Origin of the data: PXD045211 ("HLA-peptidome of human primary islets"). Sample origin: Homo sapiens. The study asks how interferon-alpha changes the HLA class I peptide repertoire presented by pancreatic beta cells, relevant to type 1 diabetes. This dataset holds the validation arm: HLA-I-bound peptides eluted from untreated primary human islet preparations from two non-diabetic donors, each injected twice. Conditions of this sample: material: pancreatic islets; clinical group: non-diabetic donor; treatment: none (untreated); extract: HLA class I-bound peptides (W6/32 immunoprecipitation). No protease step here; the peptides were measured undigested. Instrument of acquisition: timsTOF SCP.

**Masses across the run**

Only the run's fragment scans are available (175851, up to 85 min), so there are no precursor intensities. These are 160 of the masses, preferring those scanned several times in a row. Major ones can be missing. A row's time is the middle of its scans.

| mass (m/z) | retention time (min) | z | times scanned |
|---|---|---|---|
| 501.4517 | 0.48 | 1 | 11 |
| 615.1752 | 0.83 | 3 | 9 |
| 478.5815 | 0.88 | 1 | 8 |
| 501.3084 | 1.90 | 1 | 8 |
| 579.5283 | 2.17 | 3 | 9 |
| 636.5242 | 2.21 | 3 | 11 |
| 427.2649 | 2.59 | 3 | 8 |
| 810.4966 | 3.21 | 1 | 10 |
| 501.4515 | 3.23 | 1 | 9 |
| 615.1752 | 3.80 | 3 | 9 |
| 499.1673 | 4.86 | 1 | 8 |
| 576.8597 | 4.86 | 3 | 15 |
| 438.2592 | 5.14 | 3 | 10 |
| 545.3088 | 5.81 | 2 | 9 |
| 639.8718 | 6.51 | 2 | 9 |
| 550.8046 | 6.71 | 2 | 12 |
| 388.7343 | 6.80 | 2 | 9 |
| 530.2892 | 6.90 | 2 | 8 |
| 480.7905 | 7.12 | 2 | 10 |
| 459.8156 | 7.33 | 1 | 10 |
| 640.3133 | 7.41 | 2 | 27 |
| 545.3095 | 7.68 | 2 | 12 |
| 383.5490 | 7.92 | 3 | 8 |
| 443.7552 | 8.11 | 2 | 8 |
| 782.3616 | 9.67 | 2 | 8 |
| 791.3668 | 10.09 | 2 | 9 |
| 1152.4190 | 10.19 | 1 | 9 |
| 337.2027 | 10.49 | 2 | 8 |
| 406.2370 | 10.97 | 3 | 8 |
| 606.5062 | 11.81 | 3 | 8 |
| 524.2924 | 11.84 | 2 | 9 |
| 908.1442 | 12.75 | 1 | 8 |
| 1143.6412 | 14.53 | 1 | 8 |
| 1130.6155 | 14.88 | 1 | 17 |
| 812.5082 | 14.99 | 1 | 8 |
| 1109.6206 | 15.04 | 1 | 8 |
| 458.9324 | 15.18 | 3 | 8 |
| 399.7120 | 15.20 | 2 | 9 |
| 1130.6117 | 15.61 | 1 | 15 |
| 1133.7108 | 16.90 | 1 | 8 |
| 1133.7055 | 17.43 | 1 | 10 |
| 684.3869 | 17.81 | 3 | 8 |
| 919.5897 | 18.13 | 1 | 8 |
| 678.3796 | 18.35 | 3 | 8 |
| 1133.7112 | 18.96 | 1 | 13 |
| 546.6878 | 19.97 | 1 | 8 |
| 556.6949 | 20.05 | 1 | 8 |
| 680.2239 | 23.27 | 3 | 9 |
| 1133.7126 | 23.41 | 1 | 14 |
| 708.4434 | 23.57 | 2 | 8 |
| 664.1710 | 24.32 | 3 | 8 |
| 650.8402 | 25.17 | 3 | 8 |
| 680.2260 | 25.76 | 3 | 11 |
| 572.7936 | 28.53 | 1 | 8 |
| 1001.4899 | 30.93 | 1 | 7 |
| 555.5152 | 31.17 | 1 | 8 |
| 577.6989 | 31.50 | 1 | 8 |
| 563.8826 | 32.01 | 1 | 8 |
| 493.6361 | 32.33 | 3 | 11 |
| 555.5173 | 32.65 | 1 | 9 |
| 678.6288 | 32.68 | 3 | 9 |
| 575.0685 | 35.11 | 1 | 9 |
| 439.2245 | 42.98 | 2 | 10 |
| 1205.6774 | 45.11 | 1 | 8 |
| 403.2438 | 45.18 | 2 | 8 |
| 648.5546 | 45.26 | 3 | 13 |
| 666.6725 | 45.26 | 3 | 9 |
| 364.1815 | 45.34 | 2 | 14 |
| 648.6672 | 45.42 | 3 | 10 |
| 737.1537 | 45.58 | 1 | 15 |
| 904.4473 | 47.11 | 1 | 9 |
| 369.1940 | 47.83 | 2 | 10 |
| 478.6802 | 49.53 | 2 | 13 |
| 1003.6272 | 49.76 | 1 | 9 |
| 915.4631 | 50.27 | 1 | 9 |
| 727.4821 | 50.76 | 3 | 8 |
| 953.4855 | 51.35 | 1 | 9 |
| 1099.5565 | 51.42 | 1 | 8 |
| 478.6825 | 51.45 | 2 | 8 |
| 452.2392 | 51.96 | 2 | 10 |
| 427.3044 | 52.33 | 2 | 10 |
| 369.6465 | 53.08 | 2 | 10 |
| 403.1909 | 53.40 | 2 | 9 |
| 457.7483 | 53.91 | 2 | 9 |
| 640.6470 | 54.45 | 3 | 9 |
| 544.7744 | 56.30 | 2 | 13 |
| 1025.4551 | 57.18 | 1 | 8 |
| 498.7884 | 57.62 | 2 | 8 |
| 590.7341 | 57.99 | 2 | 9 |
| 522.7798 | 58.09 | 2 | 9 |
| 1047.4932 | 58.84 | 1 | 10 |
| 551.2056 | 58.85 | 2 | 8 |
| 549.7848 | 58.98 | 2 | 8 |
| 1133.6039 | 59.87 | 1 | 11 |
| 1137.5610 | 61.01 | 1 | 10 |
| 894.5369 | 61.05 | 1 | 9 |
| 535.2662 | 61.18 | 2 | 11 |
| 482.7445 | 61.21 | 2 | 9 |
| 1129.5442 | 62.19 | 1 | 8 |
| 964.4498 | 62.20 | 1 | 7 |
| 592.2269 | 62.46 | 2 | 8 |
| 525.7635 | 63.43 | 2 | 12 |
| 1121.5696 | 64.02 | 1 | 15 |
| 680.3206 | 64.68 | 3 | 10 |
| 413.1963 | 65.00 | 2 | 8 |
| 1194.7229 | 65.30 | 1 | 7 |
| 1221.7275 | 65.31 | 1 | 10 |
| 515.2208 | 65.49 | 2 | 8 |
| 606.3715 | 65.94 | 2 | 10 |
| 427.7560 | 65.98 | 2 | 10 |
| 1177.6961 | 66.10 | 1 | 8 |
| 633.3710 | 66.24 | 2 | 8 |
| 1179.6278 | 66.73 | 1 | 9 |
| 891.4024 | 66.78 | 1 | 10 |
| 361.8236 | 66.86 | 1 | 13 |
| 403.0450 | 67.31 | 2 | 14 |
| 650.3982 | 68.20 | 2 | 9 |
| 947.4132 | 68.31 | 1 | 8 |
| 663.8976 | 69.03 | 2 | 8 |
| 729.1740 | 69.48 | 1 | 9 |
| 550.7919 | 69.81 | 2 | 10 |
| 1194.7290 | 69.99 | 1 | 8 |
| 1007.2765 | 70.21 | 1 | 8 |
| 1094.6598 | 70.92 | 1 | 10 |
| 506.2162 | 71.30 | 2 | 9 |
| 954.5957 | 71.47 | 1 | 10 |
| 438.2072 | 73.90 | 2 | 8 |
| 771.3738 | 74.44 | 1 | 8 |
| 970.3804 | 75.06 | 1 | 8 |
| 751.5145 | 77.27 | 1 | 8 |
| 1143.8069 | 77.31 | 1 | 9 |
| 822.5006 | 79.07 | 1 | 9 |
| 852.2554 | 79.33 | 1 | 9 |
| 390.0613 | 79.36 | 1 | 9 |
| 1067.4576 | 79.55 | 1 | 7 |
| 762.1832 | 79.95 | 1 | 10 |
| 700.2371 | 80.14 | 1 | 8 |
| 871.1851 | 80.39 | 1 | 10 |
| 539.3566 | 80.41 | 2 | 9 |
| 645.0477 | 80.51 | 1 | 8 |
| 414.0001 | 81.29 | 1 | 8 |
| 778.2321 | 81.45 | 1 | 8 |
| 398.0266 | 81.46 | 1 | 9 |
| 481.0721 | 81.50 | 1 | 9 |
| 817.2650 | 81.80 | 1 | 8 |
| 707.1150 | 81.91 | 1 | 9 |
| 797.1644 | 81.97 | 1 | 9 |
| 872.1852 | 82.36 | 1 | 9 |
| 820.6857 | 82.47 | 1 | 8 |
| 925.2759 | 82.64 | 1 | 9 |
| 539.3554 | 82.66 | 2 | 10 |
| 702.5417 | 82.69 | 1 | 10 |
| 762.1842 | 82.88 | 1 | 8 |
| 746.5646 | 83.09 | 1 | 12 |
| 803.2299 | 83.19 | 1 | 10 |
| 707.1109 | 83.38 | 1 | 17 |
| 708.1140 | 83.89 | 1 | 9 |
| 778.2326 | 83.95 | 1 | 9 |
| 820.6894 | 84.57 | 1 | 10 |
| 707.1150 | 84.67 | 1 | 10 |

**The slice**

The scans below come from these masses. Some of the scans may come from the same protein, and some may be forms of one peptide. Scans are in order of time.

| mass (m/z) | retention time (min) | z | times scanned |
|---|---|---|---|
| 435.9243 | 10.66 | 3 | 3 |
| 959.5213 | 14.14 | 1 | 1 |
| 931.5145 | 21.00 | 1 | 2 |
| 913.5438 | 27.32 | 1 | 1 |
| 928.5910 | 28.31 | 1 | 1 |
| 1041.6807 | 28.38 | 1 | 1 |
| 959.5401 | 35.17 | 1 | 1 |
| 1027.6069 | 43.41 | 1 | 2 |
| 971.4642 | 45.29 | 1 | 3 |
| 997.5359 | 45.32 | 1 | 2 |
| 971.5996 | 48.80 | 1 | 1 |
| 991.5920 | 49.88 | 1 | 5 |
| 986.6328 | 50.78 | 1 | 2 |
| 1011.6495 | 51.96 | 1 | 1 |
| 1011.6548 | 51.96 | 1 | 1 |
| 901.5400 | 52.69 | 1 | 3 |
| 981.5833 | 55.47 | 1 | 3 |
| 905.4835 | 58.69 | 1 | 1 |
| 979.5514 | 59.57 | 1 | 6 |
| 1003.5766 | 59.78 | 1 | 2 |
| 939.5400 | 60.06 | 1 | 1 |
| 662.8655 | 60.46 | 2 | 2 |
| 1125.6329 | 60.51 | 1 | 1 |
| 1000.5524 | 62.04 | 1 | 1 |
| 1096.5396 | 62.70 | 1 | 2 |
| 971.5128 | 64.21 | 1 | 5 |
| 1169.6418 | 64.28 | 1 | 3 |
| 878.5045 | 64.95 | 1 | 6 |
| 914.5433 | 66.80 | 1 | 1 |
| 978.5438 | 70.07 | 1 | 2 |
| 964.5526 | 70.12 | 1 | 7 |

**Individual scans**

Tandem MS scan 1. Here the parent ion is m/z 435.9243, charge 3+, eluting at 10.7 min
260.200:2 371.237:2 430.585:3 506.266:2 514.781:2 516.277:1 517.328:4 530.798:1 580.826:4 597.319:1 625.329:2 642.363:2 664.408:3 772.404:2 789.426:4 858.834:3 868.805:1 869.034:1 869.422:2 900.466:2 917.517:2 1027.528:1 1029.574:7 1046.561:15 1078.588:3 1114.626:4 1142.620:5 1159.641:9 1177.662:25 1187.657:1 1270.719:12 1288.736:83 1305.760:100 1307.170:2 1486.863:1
Fragment ions:
ion	m/z
y2	260.200
y3-H2O	371.237
b8-H2O++	514.781
y4	517.328
y8-H2O++	530.798
y9-NH3++	580.826
b5-NH3	625.329
b5	642.363
y5	664.408
b6-NH3	772.404
b6	789.426
b7	917.517
b8	1046.561
y8	1078.588
b9-NH3	1142.620
b9	1159.641
y9	1177.662
p	1305.760
Rank 1: KVREEFKELK (confidence 0.99)
Source protein: Prelamin-A/C (LMNA, P02545)

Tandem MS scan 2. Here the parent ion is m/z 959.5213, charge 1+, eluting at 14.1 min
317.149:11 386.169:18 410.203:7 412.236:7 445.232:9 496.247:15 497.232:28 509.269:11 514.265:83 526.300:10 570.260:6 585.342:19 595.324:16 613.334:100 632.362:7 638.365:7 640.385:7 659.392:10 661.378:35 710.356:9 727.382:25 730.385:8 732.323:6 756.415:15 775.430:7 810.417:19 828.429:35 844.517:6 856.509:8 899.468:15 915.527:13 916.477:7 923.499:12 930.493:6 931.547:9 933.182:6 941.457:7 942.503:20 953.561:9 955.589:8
Fragment ions:
ion	m/z
b4	386.169
b5-H2O	496.247
b5-NH3	497.232
b5	514.265
int(PNSKV)	526.300
a6	585.342
b6-H2O	595.324
b6	613.334
y6	661.378
b7-NH3	710.356
b7	727.382
y7	775.430
b8-H2O	810.417
b8	828.429
p-NH3	942.503
Rank 1: SPNSKVNTL (confidence 0.99)
Source protein: Trifunctional enzyme subunit alpha, mitochondrial (HADHA, P40939)

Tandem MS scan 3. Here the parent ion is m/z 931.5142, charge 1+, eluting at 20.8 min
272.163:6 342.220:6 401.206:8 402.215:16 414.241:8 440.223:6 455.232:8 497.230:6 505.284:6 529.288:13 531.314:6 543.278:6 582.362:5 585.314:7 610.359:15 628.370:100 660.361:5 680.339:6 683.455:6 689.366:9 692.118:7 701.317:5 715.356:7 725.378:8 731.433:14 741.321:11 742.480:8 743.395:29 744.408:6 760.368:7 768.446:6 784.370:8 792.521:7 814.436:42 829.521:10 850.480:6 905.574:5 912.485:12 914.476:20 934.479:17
Fragment ions:
ion	m/z
b3	272.163
b4	401.206
int(KVDA)	414.241
y5	531.314
b6-H2O	610.359
b6	628.370
y6	660.361
b7-H2O	725.378
b7	743.395
b7 iso1	744.408
b8	814.436
p-NH3	914.476
Rank 1: TVAEKVDAV (confidence 0.99)
Source protein: Lys-63-specific deubiquitinase BRCC36 (BRCC3, P46736)

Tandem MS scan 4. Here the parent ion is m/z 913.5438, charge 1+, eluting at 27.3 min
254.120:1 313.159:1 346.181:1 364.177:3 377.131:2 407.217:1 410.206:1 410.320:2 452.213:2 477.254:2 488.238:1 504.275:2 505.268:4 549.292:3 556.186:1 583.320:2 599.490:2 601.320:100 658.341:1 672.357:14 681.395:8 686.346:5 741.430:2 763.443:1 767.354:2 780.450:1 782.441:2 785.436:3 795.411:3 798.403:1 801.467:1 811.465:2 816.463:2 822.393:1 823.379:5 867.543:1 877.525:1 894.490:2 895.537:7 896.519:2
Fragment ions:
ion	m/z
y4	407.217
y6	601.320
y7	672.357
b7	681.395
b8	782.441
y8	785.436
p-NH3	896.519
Rank 1: KLAPPSSTL (confidence 0.99)
Source protein: KAT8 regulatory NSL complex subunit 1 (KANSL1, Q7Z3B3)

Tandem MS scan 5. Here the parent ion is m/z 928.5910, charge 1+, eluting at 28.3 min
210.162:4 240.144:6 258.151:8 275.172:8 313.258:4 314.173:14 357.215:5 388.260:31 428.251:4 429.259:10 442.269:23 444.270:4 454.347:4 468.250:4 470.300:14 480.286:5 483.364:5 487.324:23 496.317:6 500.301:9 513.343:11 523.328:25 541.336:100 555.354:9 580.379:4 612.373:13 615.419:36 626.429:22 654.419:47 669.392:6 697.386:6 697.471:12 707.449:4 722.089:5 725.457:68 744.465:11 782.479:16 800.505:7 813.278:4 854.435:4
Fragment ions:
ion	m/z
y3	275.172
b3	314.173
int(EKV)	357.215
y4	388.260
int(AEKV)	428.251
b4	442.269
y5-NH3	470.300
y5	487.324
a5	513.343
b5-H2O	523.328
b5	541.336
y6	615.419
a6	626.429
b6	654.419
a7	697.471
b7-H2O	707.449
b7	725.457
y7	744.465
b8	782.479
Rank 1: LAEKVLAGK (confidence 0.99)
Source protein: Guanine nucleotide-binding protein G(s) subunit alpha isoforms short (GNAS, P63092) (or a close relative)

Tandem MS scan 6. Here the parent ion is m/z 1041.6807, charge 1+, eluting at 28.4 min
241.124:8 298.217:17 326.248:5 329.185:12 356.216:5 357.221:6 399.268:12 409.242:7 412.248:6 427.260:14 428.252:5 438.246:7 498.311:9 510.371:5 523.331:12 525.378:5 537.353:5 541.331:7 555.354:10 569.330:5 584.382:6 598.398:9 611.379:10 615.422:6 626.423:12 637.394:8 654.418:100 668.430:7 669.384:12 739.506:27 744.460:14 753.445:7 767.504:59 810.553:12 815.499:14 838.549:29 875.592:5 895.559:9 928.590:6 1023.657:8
Compared with scan 5, the neutral mass is about 113.09 Da heavier. The peaks in common include scan 5's y6 and y7. Shifted by that mass: that scan's b3 to 427.260 (b4 here), b4 to 555.354 (b5 here), b5 to 654.418 (b6 here), b6 to 767.504 (b7 here), b7 to 838.549 (b8 here).
Fragment ions:
ion	m/z
b3	298.217
int(AEK)	329.185
int(EKV)	357.221
a4	399.268
b4	427.260
int(AEKV)	428.252
b5-H2O	537.353
b5	555.354
y6-NH3	598.398
y6	615.422
a6	626.423
b6-NH3	637.394
b6	654.418
a7	739.506
y7	744.460
b7	767.504
a8	810.553
y8	815.499
b8	838.549
b9	895.559
y9	928.590
p-H2O	1023.657
Rank 1: LLAEKVLAGK (confidence 0.99)
Source protein: Guanine nucleotide-binding protein G(s) subunit alpha isoforms short (GNAS, P63092)

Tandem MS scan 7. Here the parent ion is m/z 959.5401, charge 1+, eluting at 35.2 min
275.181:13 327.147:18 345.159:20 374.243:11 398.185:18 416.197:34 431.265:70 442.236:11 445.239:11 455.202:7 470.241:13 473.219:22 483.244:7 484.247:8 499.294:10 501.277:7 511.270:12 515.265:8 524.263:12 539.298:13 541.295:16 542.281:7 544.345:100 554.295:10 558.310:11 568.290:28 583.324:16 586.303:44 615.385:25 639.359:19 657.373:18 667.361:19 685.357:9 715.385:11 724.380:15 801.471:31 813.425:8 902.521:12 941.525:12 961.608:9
Fragment ions:
ion	m/z
y3	275.181
b3	345.159
y4	374.243
b4	416.197
y5	431.265
b5-H2O	511.270
y6	544.345
a6	558.310
b6-H2O	568.290
b6	586.303
y7	615.385
a7	657.373
b7-H2O	667.361
b7	685.357
b8-H2O	724.380
y8	801.471
b9	813.425
y9	902.521
p-H2O	941.525
Rank 1: GTWALGVGAK (confidence 0.99)
Source protein: Transmembrane protein 177 (TMEM177, Q53S58)

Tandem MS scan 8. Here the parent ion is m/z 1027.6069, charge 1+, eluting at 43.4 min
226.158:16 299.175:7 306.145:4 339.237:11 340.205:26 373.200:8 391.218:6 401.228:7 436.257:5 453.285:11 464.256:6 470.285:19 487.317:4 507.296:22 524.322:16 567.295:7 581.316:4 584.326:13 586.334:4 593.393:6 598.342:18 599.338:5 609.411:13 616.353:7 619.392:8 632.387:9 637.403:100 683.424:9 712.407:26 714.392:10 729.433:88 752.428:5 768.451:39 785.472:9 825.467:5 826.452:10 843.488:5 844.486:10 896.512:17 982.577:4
Fragment ions:
ion	m/z
int(PK)	226.158
b3	299.175
int(PKL)	339.237
int(NPK)	340.205
y3-H2O	373.200
int(INPK)	453.285
int(PKLM)	470.285
b5-NH3	507.296
b5	524.322
int(PKLMQ)	598.342
int(PKLMQ) iso1	599.338
a6	609.411
b6-H2O	619.392
y5	632.387
b6	637.403
y6-NH3	712.407
y6	729.433
b7	768.451
y7-NH3	826.452
y7	843.488
b8	896.512
Rank 1: AINPKLMQL (confidence 0.99)
Source protein: Probable ATP-dependent RNA helicase DDX17 (DDX17, Q92841)

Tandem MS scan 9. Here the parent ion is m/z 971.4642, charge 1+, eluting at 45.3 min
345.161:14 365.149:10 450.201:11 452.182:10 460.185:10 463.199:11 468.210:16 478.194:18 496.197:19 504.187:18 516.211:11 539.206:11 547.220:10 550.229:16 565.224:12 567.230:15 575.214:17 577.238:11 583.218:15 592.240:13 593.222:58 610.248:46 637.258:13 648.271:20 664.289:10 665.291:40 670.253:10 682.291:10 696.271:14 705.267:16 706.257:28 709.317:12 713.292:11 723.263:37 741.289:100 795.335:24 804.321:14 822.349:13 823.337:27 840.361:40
Fragment ions:
ion	m/z
int(NMV)	345.161
int(SYN)	365.149
int(SSYN)	452.182
a5	468.210
b5-H2O	478.194
b5	496.197
b6-H2O	592.240
b6-NH3	593.222
b6	610.248
y6-NH3	709.317
a7	713.292
b7-H2O	723.263
b7	741.289
b8-H2O	822.349
b8-NH3	823.337
b8	840.361
Rank 1: ASSSYNMVI (confidence 0.90)
Source protein: Guanine nucleotide-binding protein G(s) subunit alpha isoforms short (GNAS, P63092)

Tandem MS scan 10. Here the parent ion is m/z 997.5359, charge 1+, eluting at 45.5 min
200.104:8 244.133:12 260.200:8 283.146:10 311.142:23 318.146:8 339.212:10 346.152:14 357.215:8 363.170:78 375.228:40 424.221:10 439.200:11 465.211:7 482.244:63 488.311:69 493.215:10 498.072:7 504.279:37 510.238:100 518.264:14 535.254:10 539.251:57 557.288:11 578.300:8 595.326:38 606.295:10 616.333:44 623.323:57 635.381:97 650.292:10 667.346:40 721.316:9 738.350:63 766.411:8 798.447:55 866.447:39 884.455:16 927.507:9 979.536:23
Fragment ions:
ion	m/z
b2	200.104
int(DK)	244.133
y2	260.200
int(YF-CO)	283.146
int(YF)	311.142
y3-H2O	357.215
b3	363.170
y3	375.228
int(YFL)	424.221
int(QYF)	439.200
a4	482.244
y4	488.311
b4-NH3	493.215
int(FLDK)	504.279
b4	510.238
int(YFLD)	539.251
a5	595.326
b5-NH3	606.295
b5	623.323
y5	635.381
b6	738.350
y6	798.447
b7	866.447
p-H2O	979.536
Rank 1: AQYFLDKI (confidence 0.99)
Source protein: Guanine nucleotide-binding protein G(s) subunit alpha isoforms short (GNAS, P63092)

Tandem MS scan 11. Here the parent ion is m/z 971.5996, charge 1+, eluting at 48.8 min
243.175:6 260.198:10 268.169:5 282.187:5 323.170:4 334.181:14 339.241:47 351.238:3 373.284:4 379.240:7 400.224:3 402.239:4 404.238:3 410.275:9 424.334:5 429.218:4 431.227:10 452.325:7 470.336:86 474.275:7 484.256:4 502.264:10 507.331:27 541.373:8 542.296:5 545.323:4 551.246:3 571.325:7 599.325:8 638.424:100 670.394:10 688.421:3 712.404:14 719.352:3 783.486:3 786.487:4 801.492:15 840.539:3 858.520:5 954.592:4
Fragment ions:
ion	m/z
y2	260.198
int(APL)	282.187
b3	334.181
int(PLK)	339.241
y3	373.284
int(PAPL)	379.240
int(APLK)	410.275
int(YPAP)	429.218
b4	431.227
y4-H2O	452.325
y4	470.336
a5	474.275
b5-H2O	484.256
b5	502.264
int(PAPLK)	507.331
y5	541.373
a6	571.325
b6	599.325
y6	638.424
b7	712.404
y7	801.492
p-NH3	954.592
Rank 1: GLYPAPLKI (confidence 0.99)
Source protein: Trifunctional enzyme subunit alpha, mitochondrial (HADHA, P40939)

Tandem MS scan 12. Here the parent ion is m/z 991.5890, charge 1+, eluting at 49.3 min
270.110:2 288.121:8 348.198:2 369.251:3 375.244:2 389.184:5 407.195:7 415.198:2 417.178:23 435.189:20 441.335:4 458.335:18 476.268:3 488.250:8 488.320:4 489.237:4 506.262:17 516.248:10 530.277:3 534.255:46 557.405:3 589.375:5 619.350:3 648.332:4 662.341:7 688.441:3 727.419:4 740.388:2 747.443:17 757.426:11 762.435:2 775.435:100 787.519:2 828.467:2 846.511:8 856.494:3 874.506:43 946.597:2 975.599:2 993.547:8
Fragment ions:
ion	m/z
b3	288.121
int(TFV)	348.198
int(FVK)	375.244
a4	407.195
b4-H2O	417.178
b4	435.189
y4	458.335
int(FVKL)	488.320
a5	506.262
b5-H2O	516.248
b5	534.255
y5	557.405
a7	747.443
b7-H2O	757.426
b7	775.435
y7-H2O	787.519
a8	846.511
b8-H2O	856.494
b8	874.506
Rank 1: GETFVKLVV (confidence 0.99)
Source protein: Dedicator of cytokinesis protein 1 (DOCK1, Q14185)

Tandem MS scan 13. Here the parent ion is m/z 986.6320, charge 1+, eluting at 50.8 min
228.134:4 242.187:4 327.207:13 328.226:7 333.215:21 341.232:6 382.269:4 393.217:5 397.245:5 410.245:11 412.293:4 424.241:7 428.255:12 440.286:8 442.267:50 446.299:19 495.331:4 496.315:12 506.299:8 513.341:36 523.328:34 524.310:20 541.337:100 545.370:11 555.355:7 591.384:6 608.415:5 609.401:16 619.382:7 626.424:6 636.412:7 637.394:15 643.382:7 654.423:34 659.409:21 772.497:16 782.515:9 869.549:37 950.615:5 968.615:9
Fragment ions:
ion	m/z
int(LN)	228.134
int(IK)	242.187
int(LNV)	327.207
b3	328.226
y3	333.215
int(LLNV)	440.286
b4	442.267
y4	446.299
a5	513.341
b5-H2O	523.328
b5-NH3	524.310
b5	541.337
y5	545.370
a6	626.424
b6-H2O	636.412
b6-NH3	637.394
b6	654.423
y6	659.409
y7	772.497
b7	782.515
b8	869.549
p-H2O	968.615
Rank 1: TLLNVIKSV (confidence 0.99)
Source protein: Inositol 1,4,5-trisphosphate-gated calcium channel ITPR1 (ITPR1, Q14643) (or a close relative)

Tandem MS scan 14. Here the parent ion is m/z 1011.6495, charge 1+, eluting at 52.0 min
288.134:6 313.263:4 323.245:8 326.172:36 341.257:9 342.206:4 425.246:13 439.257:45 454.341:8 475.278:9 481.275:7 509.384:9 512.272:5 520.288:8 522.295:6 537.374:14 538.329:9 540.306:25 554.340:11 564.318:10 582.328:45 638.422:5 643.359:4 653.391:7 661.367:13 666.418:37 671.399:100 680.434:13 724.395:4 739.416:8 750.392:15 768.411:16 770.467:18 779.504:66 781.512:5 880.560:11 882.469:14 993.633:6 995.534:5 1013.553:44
Fragment ions:
ion	m/z
a3	313.263
int(PVE)	326.172
b3	341.257
int(VEI)	342.206
int(VPVE)	425.246
int(PVEI)	439.257
y4	475.278
a5	509.384
b5	537.374
int(PVEIT)	540.306
a6	638.422
y6-H2O	653.391
b6	666.418
y6	671.399
y7	770.467
b7	779.504
b8	880.560
p-H2O	993.633
Rank 1: KIVPVEITI (confidence 0.99)
Source protein: UMP-CMP kinase (CMPK1, P30085)

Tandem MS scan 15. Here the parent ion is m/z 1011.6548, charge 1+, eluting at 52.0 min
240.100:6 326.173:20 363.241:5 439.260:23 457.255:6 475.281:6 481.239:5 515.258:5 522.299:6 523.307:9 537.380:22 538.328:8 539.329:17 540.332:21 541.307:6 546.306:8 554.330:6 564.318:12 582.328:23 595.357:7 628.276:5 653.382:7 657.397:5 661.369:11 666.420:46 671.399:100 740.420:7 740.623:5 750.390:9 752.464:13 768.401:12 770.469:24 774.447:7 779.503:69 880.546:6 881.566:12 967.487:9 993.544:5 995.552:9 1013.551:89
Same precursor as scan 14 and at about the same time. Shared peaks include that scan's b5, b6, b7, b8, y4, y6 and y7.
Fragment ions:
ion	m/z
int(PVE)	326.173
int(PVEI)	439.260
y4	475.281
b5	537.380
y6-H2O	653.382
b6	666.420
y6	671.399
y7-H2O	752.464
y7	770.469
b7	779.503
b8	880.546
Rank 1: KIVPVEITI (confidence 0.99)
Source protein: UMP-CMP kinase (CMPK1, P30085)

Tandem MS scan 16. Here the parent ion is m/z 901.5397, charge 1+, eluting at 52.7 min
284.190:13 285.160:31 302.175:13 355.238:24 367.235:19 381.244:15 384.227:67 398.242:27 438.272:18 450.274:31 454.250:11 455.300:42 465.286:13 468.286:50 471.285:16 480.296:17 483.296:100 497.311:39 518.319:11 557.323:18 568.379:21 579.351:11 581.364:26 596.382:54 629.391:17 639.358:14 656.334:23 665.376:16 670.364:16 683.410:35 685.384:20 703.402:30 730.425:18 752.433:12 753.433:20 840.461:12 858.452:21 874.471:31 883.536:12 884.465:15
Fragment ions:
ion	m/z
int(VQG)	285.160
b4	384.227
int(QGVL)	398.242
a5	455.300
b5-H2O	465.286
b5	483.296
y5	518.319
a6	568.379
b6-NH3	579.351
b6	596.382
b7	683.410
y7-H2O	685.384
y7	703.402
b8-H2O	752.433
p-H2O	883.536
Rank 1: VVQGVLSSL (confidence 0.95)
Source protein: Large proline-rich protein BAG6 (BAG6, P46379)

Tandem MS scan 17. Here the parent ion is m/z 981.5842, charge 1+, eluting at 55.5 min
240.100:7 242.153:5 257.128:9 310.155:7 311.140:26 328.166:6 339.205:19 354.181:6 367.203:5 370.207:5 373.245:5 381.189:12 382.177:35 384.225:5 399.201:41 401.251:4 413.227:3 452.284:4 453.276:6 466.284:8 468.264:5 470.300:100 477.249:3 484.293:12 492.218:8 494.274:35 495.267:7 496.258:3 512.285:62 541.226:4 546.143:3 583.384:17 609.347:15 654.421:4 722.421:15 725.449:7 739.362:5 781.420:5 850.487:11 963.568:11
Fragment ions:
ion	m/z
y2-H2O	242.153
b2	257.128
b3	328.166
int(PIQ)	339.205
y3	373.245
b4-H2O	381.189
b4-NH3	382.177
int(QAAI)	384.225
b4	399.201
y4-H2O	452.284
y4-NH3	453.276
y4	470.300
a5	484.293
b5-H2O	494.274
b5-NH3	495.267
b5	512.285
y5	583.384
b6	609.347
y6	654.421
b7	722.421
y7	725.449
b8	850.487
p-H2O	963.568
Rank 1: QQAAIPIQI (confidence 0.99)
Source protein: Large proline-rich protein BAG6 (BAG6, P46379)

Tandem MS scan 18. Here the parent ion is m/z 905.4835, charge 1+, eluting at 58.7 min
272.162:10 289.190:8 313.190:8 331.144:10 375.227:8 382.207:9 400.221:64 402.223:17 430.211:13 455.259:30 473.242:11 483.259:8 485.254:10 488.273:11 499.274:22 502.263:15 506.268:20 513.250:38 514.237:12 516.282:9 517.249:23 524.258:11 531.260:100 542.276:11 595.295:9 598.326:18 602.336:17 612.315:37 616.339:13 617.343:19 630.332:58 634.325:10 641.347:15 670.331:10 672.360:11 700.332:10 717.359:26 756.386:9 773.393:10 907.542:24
Fragment ions:
ion	m/z
b3	272.162
int(LAQ)	313.190
int(AQM)	331.144
y4	375.227
b4-H2O	382.207
b4	400.221
int(AQMV)	430.211
y5	506.268
b5-H2O	513.250
b5-NH3	514.237
b5	531.260
a6	602.336
b6-H2O	612.315
b6	630.332
y6	634.325
b7-NH3	700.332
b7	717.359
Rank 1: SLAQMVSGL (confidence 0.99)
Source protein: Large proline-rich protein BAG6 (BAG6, P46379)

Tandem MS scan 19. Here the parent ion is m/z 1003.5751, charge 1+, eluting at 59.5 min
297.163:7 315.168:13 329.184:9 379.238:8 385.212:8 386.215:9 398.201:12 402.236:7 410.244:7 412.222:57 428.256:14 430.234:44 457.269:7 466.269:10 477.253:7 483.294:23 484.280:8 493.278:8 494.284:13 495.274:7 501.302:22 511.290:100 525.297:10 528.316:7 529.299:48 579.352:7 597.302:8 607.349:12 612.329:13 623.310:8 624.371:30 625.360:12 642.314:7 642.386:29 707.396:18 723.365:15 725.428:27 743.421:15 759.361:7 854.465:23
Fragment ions:
ion	m/z
int(NTV-H2O)	297.163
int(NTV)	315.168
b3	329.184
a4	402.236
b4-H2O	412.222
int(LNTV)	428.256
b4	430.234
y4-H2O	457.269
a5	501.302
b5-H2O	511.290
b5	529.299
b6-H2O	624.371
b6-NH3	625.360
b6	642.386
b7-H2O	725.428
b7	743.421
b8-H2O	854.465
Rank 1: TLNTVLTEI (confidence 0.95)
Source protein: Transcobalamin-1 (TCN1, P20061)

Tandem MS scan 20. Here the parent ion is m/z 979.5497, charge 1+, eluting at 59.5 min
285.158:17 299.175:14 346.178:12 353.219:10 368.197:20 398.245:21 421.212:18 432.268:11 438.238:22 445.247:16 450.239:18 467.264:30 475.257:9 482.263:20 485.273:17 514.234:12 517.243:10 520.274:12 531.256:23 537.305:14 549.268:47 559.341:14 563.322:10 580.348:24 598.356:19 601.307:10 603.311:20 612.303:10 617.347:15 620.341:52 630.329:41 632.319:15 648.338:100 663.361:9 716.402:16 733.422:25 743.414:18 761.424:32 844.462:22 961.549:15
Fragment ions:
ion	m/z
int(GQV)	285.158
int(IGQ)	299.175
int(IGQV)	398.245
b4	421.212
b5-H2O	531.256
b5	549.268
y5	559.341
y6-H2O	598.356
a6	620.341
b6-H2O	630.329
b6	648.338
a7	733.422
b7-H2O	743.414
b7	761.424
b8-H2O	844.462
p-H2O	961.549
Rank 1: YSIGQVLTV (confidence 0.99)
Source protein: ATP-dependent translocase ABCB1 (ABCB1, P08183)

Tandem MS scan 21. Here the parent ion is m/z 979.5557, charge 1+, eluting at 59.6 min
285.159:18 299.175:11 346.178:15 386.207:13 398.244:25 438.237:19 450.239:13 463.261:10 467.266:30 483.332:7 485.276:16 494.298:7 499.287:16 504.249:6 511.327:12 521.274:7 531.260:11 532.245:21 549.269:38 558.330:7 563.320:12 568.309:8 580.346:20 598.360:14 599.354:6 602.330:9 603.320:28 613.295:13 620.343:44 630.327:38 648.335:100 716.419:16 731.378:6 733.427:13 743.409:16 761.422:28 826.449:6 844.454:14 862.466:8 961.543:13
Same precursor as scan 20 and at about the same time. The peaks in common include that scan's b5, b6 and b7.
Fragment ions:
ion	m/z
int(GQV)	285.159
int(IGQ)	299.175
int(SIGQ)	386.207
int(IGQV)	398.244
a5	521.274
b5-H2O	531.260
b5-NH3	532.245
b5	549.269
y6-H2O	598.360
y6-NH3	599.354
a6	620.343
b6-H2O	630.327
b6	648.335
a7	733.427
b7-H2O	743.409
b7	761.422
b8-H2O	844.454
b8	862.466
p-H2O	961.543
Rank 1: YSIGQVLTV (confidence 0.99)
Source protein: ATP-dependent translocase ABCB1 (ABCB1, P08183)

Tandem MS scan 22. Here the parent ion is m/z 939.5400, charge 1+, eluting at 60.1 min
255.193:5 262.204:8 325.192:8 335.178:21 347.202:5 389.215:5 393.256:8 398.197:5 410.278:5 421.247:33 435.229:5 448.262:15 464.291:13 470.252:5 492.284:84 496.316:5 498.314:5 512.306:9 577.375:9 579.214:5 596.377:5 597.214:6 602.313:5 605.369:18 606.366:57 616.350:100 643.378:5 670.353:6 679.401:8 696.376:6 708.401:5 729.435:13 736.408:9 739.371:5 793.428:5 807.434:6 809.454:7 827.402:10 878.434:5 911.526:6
Fragment ions:
ion	m/z
y3	335.178
a4	393.256
b4	421.247
y4	448.262
a5	464.291
int(PALMG)	470.252
b5	492.284
a6	577.375
b6	605.369
y6	616.350
y7	729.435
b7	736.408
b8	793.428
Rank 1: (pyro)-QVLPALMGK (confidence 0.99)
Source protein: Transcobalamin-1 (TCN1, P20061)

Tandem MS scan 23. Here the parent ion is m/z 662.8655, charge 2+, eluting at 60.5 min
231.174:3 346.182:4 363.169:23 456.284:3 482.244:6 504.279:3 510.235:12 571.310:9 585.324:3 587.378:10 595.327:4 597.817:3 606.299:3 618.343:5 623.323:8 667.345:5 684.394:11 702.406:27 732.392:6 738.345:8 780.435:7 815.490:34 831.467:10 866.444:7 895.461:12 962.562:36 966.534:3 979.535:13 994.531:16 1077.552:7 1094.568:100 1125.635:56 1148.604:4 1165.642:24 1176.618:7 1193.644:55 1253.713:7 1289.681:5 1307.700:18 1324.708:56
Against scan 10, the neutral mass is about 327.19 Da heavier. Recurring here: scan 10's b3, b4, b5, b6 and b7. Moved by the same mass: scan 10's y2 to 587.378 (y5 here), y3 to 702.406 (y6 here), y4 to 815.490 (y7 here), y5 to 962.562 (y8 here), y6 to 1125.635 (y9 here).
Fragment ions:
ion	m/z
y2	231.174
b3	363.169
int(KIDV)	456.284
a4	482.244
int(FLDK)	504.279
b4	510.235
y5	587.378
a5	595.327
b5-NH3	606.299
y10-H2O++	618.343
b5	623.323
y6-H2O	684.394
y6	702.406
b6	738.345
y7	815.490
b7	866.444
y8	962.562
b8	979.535
b9-NH3	1077.552
b9	1094.568
y9	1125.635
a10	1165.642
b10-NH3	1176.618
b10	1193.644
y10	1253.713
p	1324.708
Rank 1: AQYFLDKIDVI (confidence 0.99)
Source protein: Guanine nucleotide-binding protein G(s) subunit alpha isoforms short (GNAS, P63092)

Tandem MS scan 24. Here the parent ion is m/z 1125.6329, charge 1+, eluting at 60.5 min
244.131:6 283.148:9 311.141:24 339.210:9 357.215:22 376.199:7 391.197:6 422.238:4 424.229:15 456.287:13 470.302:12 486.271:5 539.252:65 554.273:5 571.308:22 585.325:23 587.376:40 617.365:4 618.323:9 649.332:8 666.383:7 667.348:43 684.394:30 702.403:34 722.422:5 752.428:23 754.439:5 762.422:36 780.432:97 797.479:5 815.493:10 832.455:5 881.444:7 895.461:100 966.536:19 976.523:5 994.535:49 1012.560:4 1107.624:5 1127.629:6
Relative to scan 23, this peptide measures about 199.09 Da lighter. Recurring here: that scan's y5, y6 and y7. Shifted by that mass: scan 23's b4 to 311.141 (b2 here), b5 to 424.229 (b3 here), b6 to 539.252 (b4 here), b7 to 667.348 (b5 here), b8 to 780.432 (b6 here).
Fragment ions:
ion	m/z
int(DK)	244.131
a2	283.148
b2	311.141
int(LDK)	357.215
b3	424.229
int(KIDV)	456.287
int(LDKI)	470.302
b4	539.252
y5	587.376
b5-H2O	649.332
b5	667.348
y6-H2O	684.394
y6	702.403
a6	752.428
b6-H2O	762.422
b6	780.432
y7-H2O	797.479
y7	815.493
b7	895.461
a8	966.536
b8-H2O	976.523
b8	994.535
p-H2O	1107.624
Rank 1: YFLDKIDVI (confidence 0.99)
Source protein: Guanine nucleotide-binding protein G(s) subunit alpha isoforms short (GNAS, P63092)

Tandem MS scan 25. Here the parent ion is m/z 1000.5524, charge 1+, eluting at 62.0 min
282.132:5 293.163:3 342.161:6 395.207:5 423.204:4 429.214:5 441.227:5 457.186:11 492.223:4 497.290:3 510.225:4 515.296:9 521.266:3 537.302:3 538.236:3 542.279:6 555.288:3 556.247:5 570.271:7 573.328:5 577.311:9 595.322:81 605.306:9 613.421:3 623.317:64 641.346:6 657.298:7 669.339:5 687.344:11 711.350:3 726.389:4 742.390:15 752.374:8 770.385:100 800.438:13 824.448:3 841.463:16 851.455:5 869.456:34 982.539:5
Fragment ions:
ion	m/z
int(GHF)	342.161
int(LDGH)	423.204
int(GHFV)	441.227
int(DGHF)	457.186
y4-H2O	497.290
y4	515.296
a6	595.322
b6-H2O	605.306
b6	623.317
y6-H2O	669.339
y6	687.344
a7	742.390
b7-H2O	752.374
b7	770.385
y7	800.438
a8	841.463
b8-H2O	851.455
b8	869.456
p-H2O	982.539
Rank 1: SLLDGHFVL (confidence 0.99)
Source protein: Cell cycle checkpoint control protein RAD9A (RAD9A, Q99638)

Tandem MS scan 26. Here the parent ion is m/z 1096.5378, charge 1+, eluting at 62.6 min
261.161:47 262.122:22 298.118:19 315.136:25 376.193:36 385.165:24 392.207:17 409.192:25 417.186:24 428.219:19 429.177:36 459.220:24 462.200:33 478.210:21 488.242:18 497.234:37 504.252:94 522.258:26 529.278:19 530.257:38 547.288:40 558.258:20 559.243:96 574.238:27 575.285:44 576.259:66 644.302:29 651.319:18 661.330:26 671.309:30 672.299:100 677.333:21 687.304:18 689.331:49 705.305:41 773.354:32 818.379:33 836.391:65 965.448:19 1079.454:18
Fragment ions:
ion	m/z
b2	261.161
int(NF)	262.122
int(DQA)	315.136
b3	376.193
int(LDQA)	428.219
int(DQAN)	429.177
int(ANFE)	462.200
b4	504.252
y4	522.258
a5	547.288
b5-NH3	558.258
b5	575.285
y5-NH3	576.259
a6	661.330
b6-H2O	671.309
b6-NH3	672.299
b6	689.331
b7-H2O	818.379
b7	836.391
b8	965.448
Rank 1: FLDQANFEL (confidence 0.99)
Source protein: Dedicator of cytokinesis protein 1 (DOCK1, Q14185)

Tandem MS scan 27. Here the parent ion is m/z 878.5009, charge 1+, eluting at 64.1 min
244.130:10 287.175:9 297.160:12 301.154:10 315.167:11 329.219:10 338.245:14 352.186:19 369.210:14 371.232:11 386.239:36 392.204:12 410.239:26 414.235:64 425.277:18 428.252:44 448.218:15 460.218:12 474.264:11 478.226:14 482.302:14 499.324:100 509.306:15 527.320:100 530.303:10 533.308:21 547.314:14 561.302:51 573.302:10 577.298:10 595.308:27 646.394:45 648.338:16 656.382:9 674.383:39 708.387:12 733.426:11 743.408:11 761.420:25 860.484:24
Fragment ions:
ion	m/z
int(SGV)	244.130
y3	352.186
b4	371.232
b5-H2O	410.239
b5	428.252
a6	499.324
b6-H2O	509.306
b6	527.320
y6-H2O	577.298
y6	595.308
a7	646.394
b7-H2O	656.382
b7	674.383
y7	708.387
a8	733.426
b8-H2O	743.408
b8	761.420
p-H2O	860.484
Rank 1: GIISGVFSV (confidence 0.99)
Source protein: Gamma-secretase subunit APH-1A (APH1A, Q96BI3)

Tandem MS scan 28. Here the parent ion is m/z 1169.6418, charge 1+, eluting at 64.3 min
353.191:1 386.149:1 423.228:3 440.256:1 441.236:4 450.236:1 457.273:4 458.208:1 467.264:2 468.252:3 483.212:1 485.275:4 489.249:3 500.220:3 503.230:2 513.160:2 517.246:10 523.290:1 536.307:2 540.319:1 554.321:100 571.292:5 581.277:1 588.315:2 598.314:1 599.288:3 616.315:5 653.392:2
Fragment ions:
ion	m/z
int(PPVE)	423.228
a5	489.249
b5-NH3	500.220
b5	517.246
y5-H2O	536.307
y5	554.321
a6	588.315
b6-NH3	599.288
b6	616.315
y6	653.392
Rank 1: AMSNLVPPVEL (confidence 0.90)
Source protein: Guanine nucleotide-binding protein G(s) subunit alpha isoforms short (GNAS, P63092)

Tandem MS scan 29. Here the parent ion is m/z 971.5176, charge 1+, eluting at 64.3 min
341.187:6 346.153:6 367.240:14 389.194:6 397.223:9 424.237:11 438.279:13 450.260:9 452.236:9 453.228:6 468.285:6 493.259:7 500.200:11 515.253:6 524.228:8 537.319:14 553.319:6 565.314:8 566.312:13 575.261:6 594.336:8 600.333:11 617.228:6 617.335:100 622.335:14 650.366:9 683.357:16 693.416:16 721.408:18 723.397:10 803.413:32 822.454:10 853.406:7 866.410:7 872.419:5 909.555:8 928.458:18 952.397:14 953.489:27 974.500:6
Fragment ions:
ion	m/z
int(PIGV)	367.240
y4-H2O	389.194
int(WPI)	397.223
a4	424.237
b4	452.236
int(PIGVT)	468.285
a5	537.319
b5	565.314
a6	594.336
y6	617.335
b6	622.335
int(PWPIGV)	650.366
a7	693.416
b7	721.408
y7	803.413
b8	822.454
p-H2O	953.489
Rank 1: APWPIGVTM (confidence 0.99)
Source protein: Pre-mRNA-splicing factor 18 (PRPF18, Q99633)

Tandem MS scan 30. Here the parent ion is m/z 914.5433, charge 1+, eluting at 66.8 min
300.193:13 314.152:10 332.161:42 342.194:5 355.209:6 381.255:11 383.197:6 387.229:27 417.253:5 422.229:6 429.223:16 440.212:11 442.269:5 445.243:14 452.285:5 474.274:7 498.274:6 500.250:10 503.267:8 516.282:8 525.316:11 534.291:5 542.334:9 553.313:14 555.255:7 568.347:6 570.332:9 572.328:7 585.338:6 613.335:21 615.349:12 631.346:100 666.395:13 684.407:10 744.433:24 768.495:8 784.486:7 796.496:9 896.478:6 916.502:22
Fragment ions:
ion	m/z
y3	300.193
int(PFS-H2O)	314.152
int(PFS)	332.161
b4	381.255
y4	387.229
int(LPFS)	445.243
int(PFSPA)	500.250
y5-H2O	516.282
y5	534.291
y6-H2O	613.335
b6	615.349
y6	631.346
y7	744.433
Rank 1: AVLPFSPAL (confidence 0.99)
Source protein: Cell cycle checkpoint control protein RAD9A (RAD9A, Q99638)

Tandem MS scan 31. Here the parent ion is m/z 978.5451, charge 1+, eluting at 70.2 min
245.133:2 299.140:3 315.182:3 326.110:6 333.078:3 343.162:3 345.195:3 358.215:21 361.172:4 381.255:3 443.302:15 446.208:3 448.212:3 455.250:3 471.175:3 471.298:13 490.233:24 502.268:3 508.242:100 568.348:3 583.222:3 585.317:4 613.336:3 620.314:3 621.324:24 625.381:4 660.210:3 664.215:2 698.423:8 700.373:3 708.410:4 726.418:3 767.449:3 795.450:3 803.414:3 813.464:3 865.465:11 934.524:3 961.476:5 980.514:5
Fragment ions:
ion	m/z
int(PF)	245.133
int(PGTS)	343.162
b3	358.215
a4	443.302
b4	471.298
y5-H2O	490.233
y5	508.242
b5	568.348
int(PFLPGT)	613.336
y6	621.324
b6	625.381
a7	698.423
b7-H2O	708.410
b7	726.418
b8-H2O	795.450
b8	813.464
y8	865.465
Rank 1: LPFLPGTSF (confidence 0.90) or MLLIPASFS (confidence 0.10)
Source protein: EF-hand domain-containing protein 1 (EFHC1, Q5JVL4)

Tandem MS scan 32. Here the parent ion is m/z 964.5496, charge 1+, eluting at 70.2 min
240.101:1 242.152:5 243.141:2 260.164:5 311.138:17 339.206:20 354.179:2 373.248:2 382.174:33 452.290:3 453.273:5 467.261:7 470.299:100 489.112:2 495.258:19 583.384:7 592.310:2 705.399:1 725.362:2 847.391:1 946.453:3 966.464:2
Against scan 17, the neutral mass is about 17.03 Da lighter. Recurring here: that scan's y3, y4 and y5. Shifted by that mass: scan 17's b2 to 240.101, b3 to 311.138, b4 to 382.174, b5 to 495.258, b6 to 592.310.
Fragment ions:
ion	m/z
b2	240.101
y2-H2O	242.152
y2	260.164
b3	311.138
int(PIQ)	339.206
a4	354.179
y3	373.248
b4	382.174
y4-H2O	452.290
y4-NH3	453.273
a5	467.261
y4	470.299
b5	495.258
y5	583.384
b6	592.310
b7	705.399
Rank 1: (pyro)-QQAAIPIQI (confidence 0.99)
Source protein: Large proline-rich protein BAG6 (BAG6, P46379)

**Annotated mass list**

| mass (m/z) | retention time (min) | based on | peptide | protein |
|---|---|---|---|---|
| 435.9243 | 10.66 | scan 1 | KVREEFKELK | LMNA |
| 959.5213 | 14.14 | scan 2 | SPNSKVNTL | HADHA |
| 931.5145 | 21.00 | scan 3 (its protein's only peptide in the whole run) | TVAEKVDAV | BRCC3 (rests on one peptide) |
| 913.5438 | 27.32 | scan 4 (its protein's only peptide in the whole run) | KLAPPSSTL | KANSL1 (rests on one peptide) |
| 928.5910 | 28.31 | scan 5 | LAEKVLAGK | GNAS (or a close relative) |
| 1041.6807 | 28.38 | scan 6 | LLAEKVLAGK | GNAS |
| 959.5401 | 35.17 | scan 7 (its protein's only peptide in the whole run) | GTWALGVGAK | TMEM177 (rests on one peptide) |
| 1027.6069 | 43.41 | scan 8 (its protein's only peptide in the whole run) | AINPKLMQL | DDX17 (rests on one peptide) |
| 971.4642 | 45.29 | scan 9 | ASSSYNMVI | GNAS |
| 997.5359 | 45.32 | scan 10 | AQYFLDKI | GNAS |
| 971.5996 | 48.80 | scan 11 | GLYPAPLKI | HADHA |
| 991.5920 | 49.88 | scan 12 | GETFVKLVV | DOCK1 |
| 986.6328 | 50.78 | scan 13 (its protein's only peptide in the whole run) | TLLNVIKSV | ITPR1 (or a close relative) (rests on one peptide) |
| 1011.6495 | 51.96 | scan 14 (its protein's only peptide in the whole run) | KIVPVEITI | CMPK1 (rests on one peptide) |
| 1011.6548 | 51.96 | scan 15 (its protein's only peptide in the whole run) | KIVPVEITI | CMPK1 (rests on one peptide) |
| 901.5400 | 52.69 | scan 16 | VVQGVLSSL | BAG6 |
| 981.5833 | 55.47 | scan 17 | QQAAIPIQI | BAG6 |
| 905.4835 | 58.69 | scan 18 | SLAQMVSGL | BAG6 |
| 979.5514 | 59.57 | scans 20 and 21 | YSIGQVLTV | ABCB1 |
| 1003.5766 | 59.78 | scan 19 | TLNTVLTEI | TCN1 |
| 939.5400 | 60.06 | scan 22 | (pyro)-QVLPALMGK | TCN1 |
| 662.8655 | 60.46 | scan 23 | AQYFLDKIDVI | GNAS |
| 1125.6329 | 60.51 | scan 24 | YFLDKIDVI | GNAS |
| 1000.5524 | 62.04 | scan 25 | SLLDGHFVL | RAD9A |
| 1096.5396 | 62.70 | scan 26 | FLDQANFEL | DOCK1 |
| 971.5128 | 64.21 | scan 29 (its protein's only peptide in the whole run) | APWPIGVTM | PRPF18 (rests on one peptide) |
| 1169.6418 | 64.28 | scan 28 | AMSNLVPPVEL | GNAS |
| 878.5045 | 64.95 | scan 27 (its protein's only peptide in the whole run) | GIISGVFSV | APH1A (rests on one peptide) |
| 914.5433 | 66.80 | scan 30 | AVLPFSPAL | RAD9A |
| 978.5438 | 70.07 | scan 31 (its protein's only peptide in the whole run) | LPFLPGTSF | EFHC1 (rests on one peptide) |
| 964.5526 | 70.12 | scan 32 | (pyro)-QQAAIPIQI | BAG6 |

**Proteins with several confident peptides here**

- Scans 2 and 11: 2 peptides of Trifunctional enzyme subunit alpha, mitochondrial (HADHA, P40939). These scans cover residues 56-64 and 296-304 of its 763 residues.
- Scans 5, 6, 9, 10, 23, 24 and 28: 7 peptides of Guanine nucleotide-binding protein G(s) subunit alpha isoforms short (GNAS, P63092). These scans cover residues 109-119, 175-185, 249-257 and 296-305 of its 394 residues. 1 of the peptides could also come from a close relative.
- Scans 12 and 26: 2 peptides of Dedicator of cytokinesis protein 1 (DOCK1, Q14185). These scans cover residues 1011-1019 and 1167-1175 of its 1865 residues.
- Scans 16, 17, 18 and 32: 3 peptides of Large proline-rich protein BAG6 (BAG6, P46379). These scans cover residues 371-379, 536-544 and 704-712 of its 1132 residues.
- Scans 19 and 22: 2 peptides of Transcobalamin-1 (TCN1, P20061). These scans cover residues 268-276 and 289-297 of its 433 residues.
- Scans 25 and 30: 2 peptides of Cell cycle checkpoint control protein RAD9A (RAD9A, Q99638). These scans cover residues 155-163 and 254-262 of its 391 residues.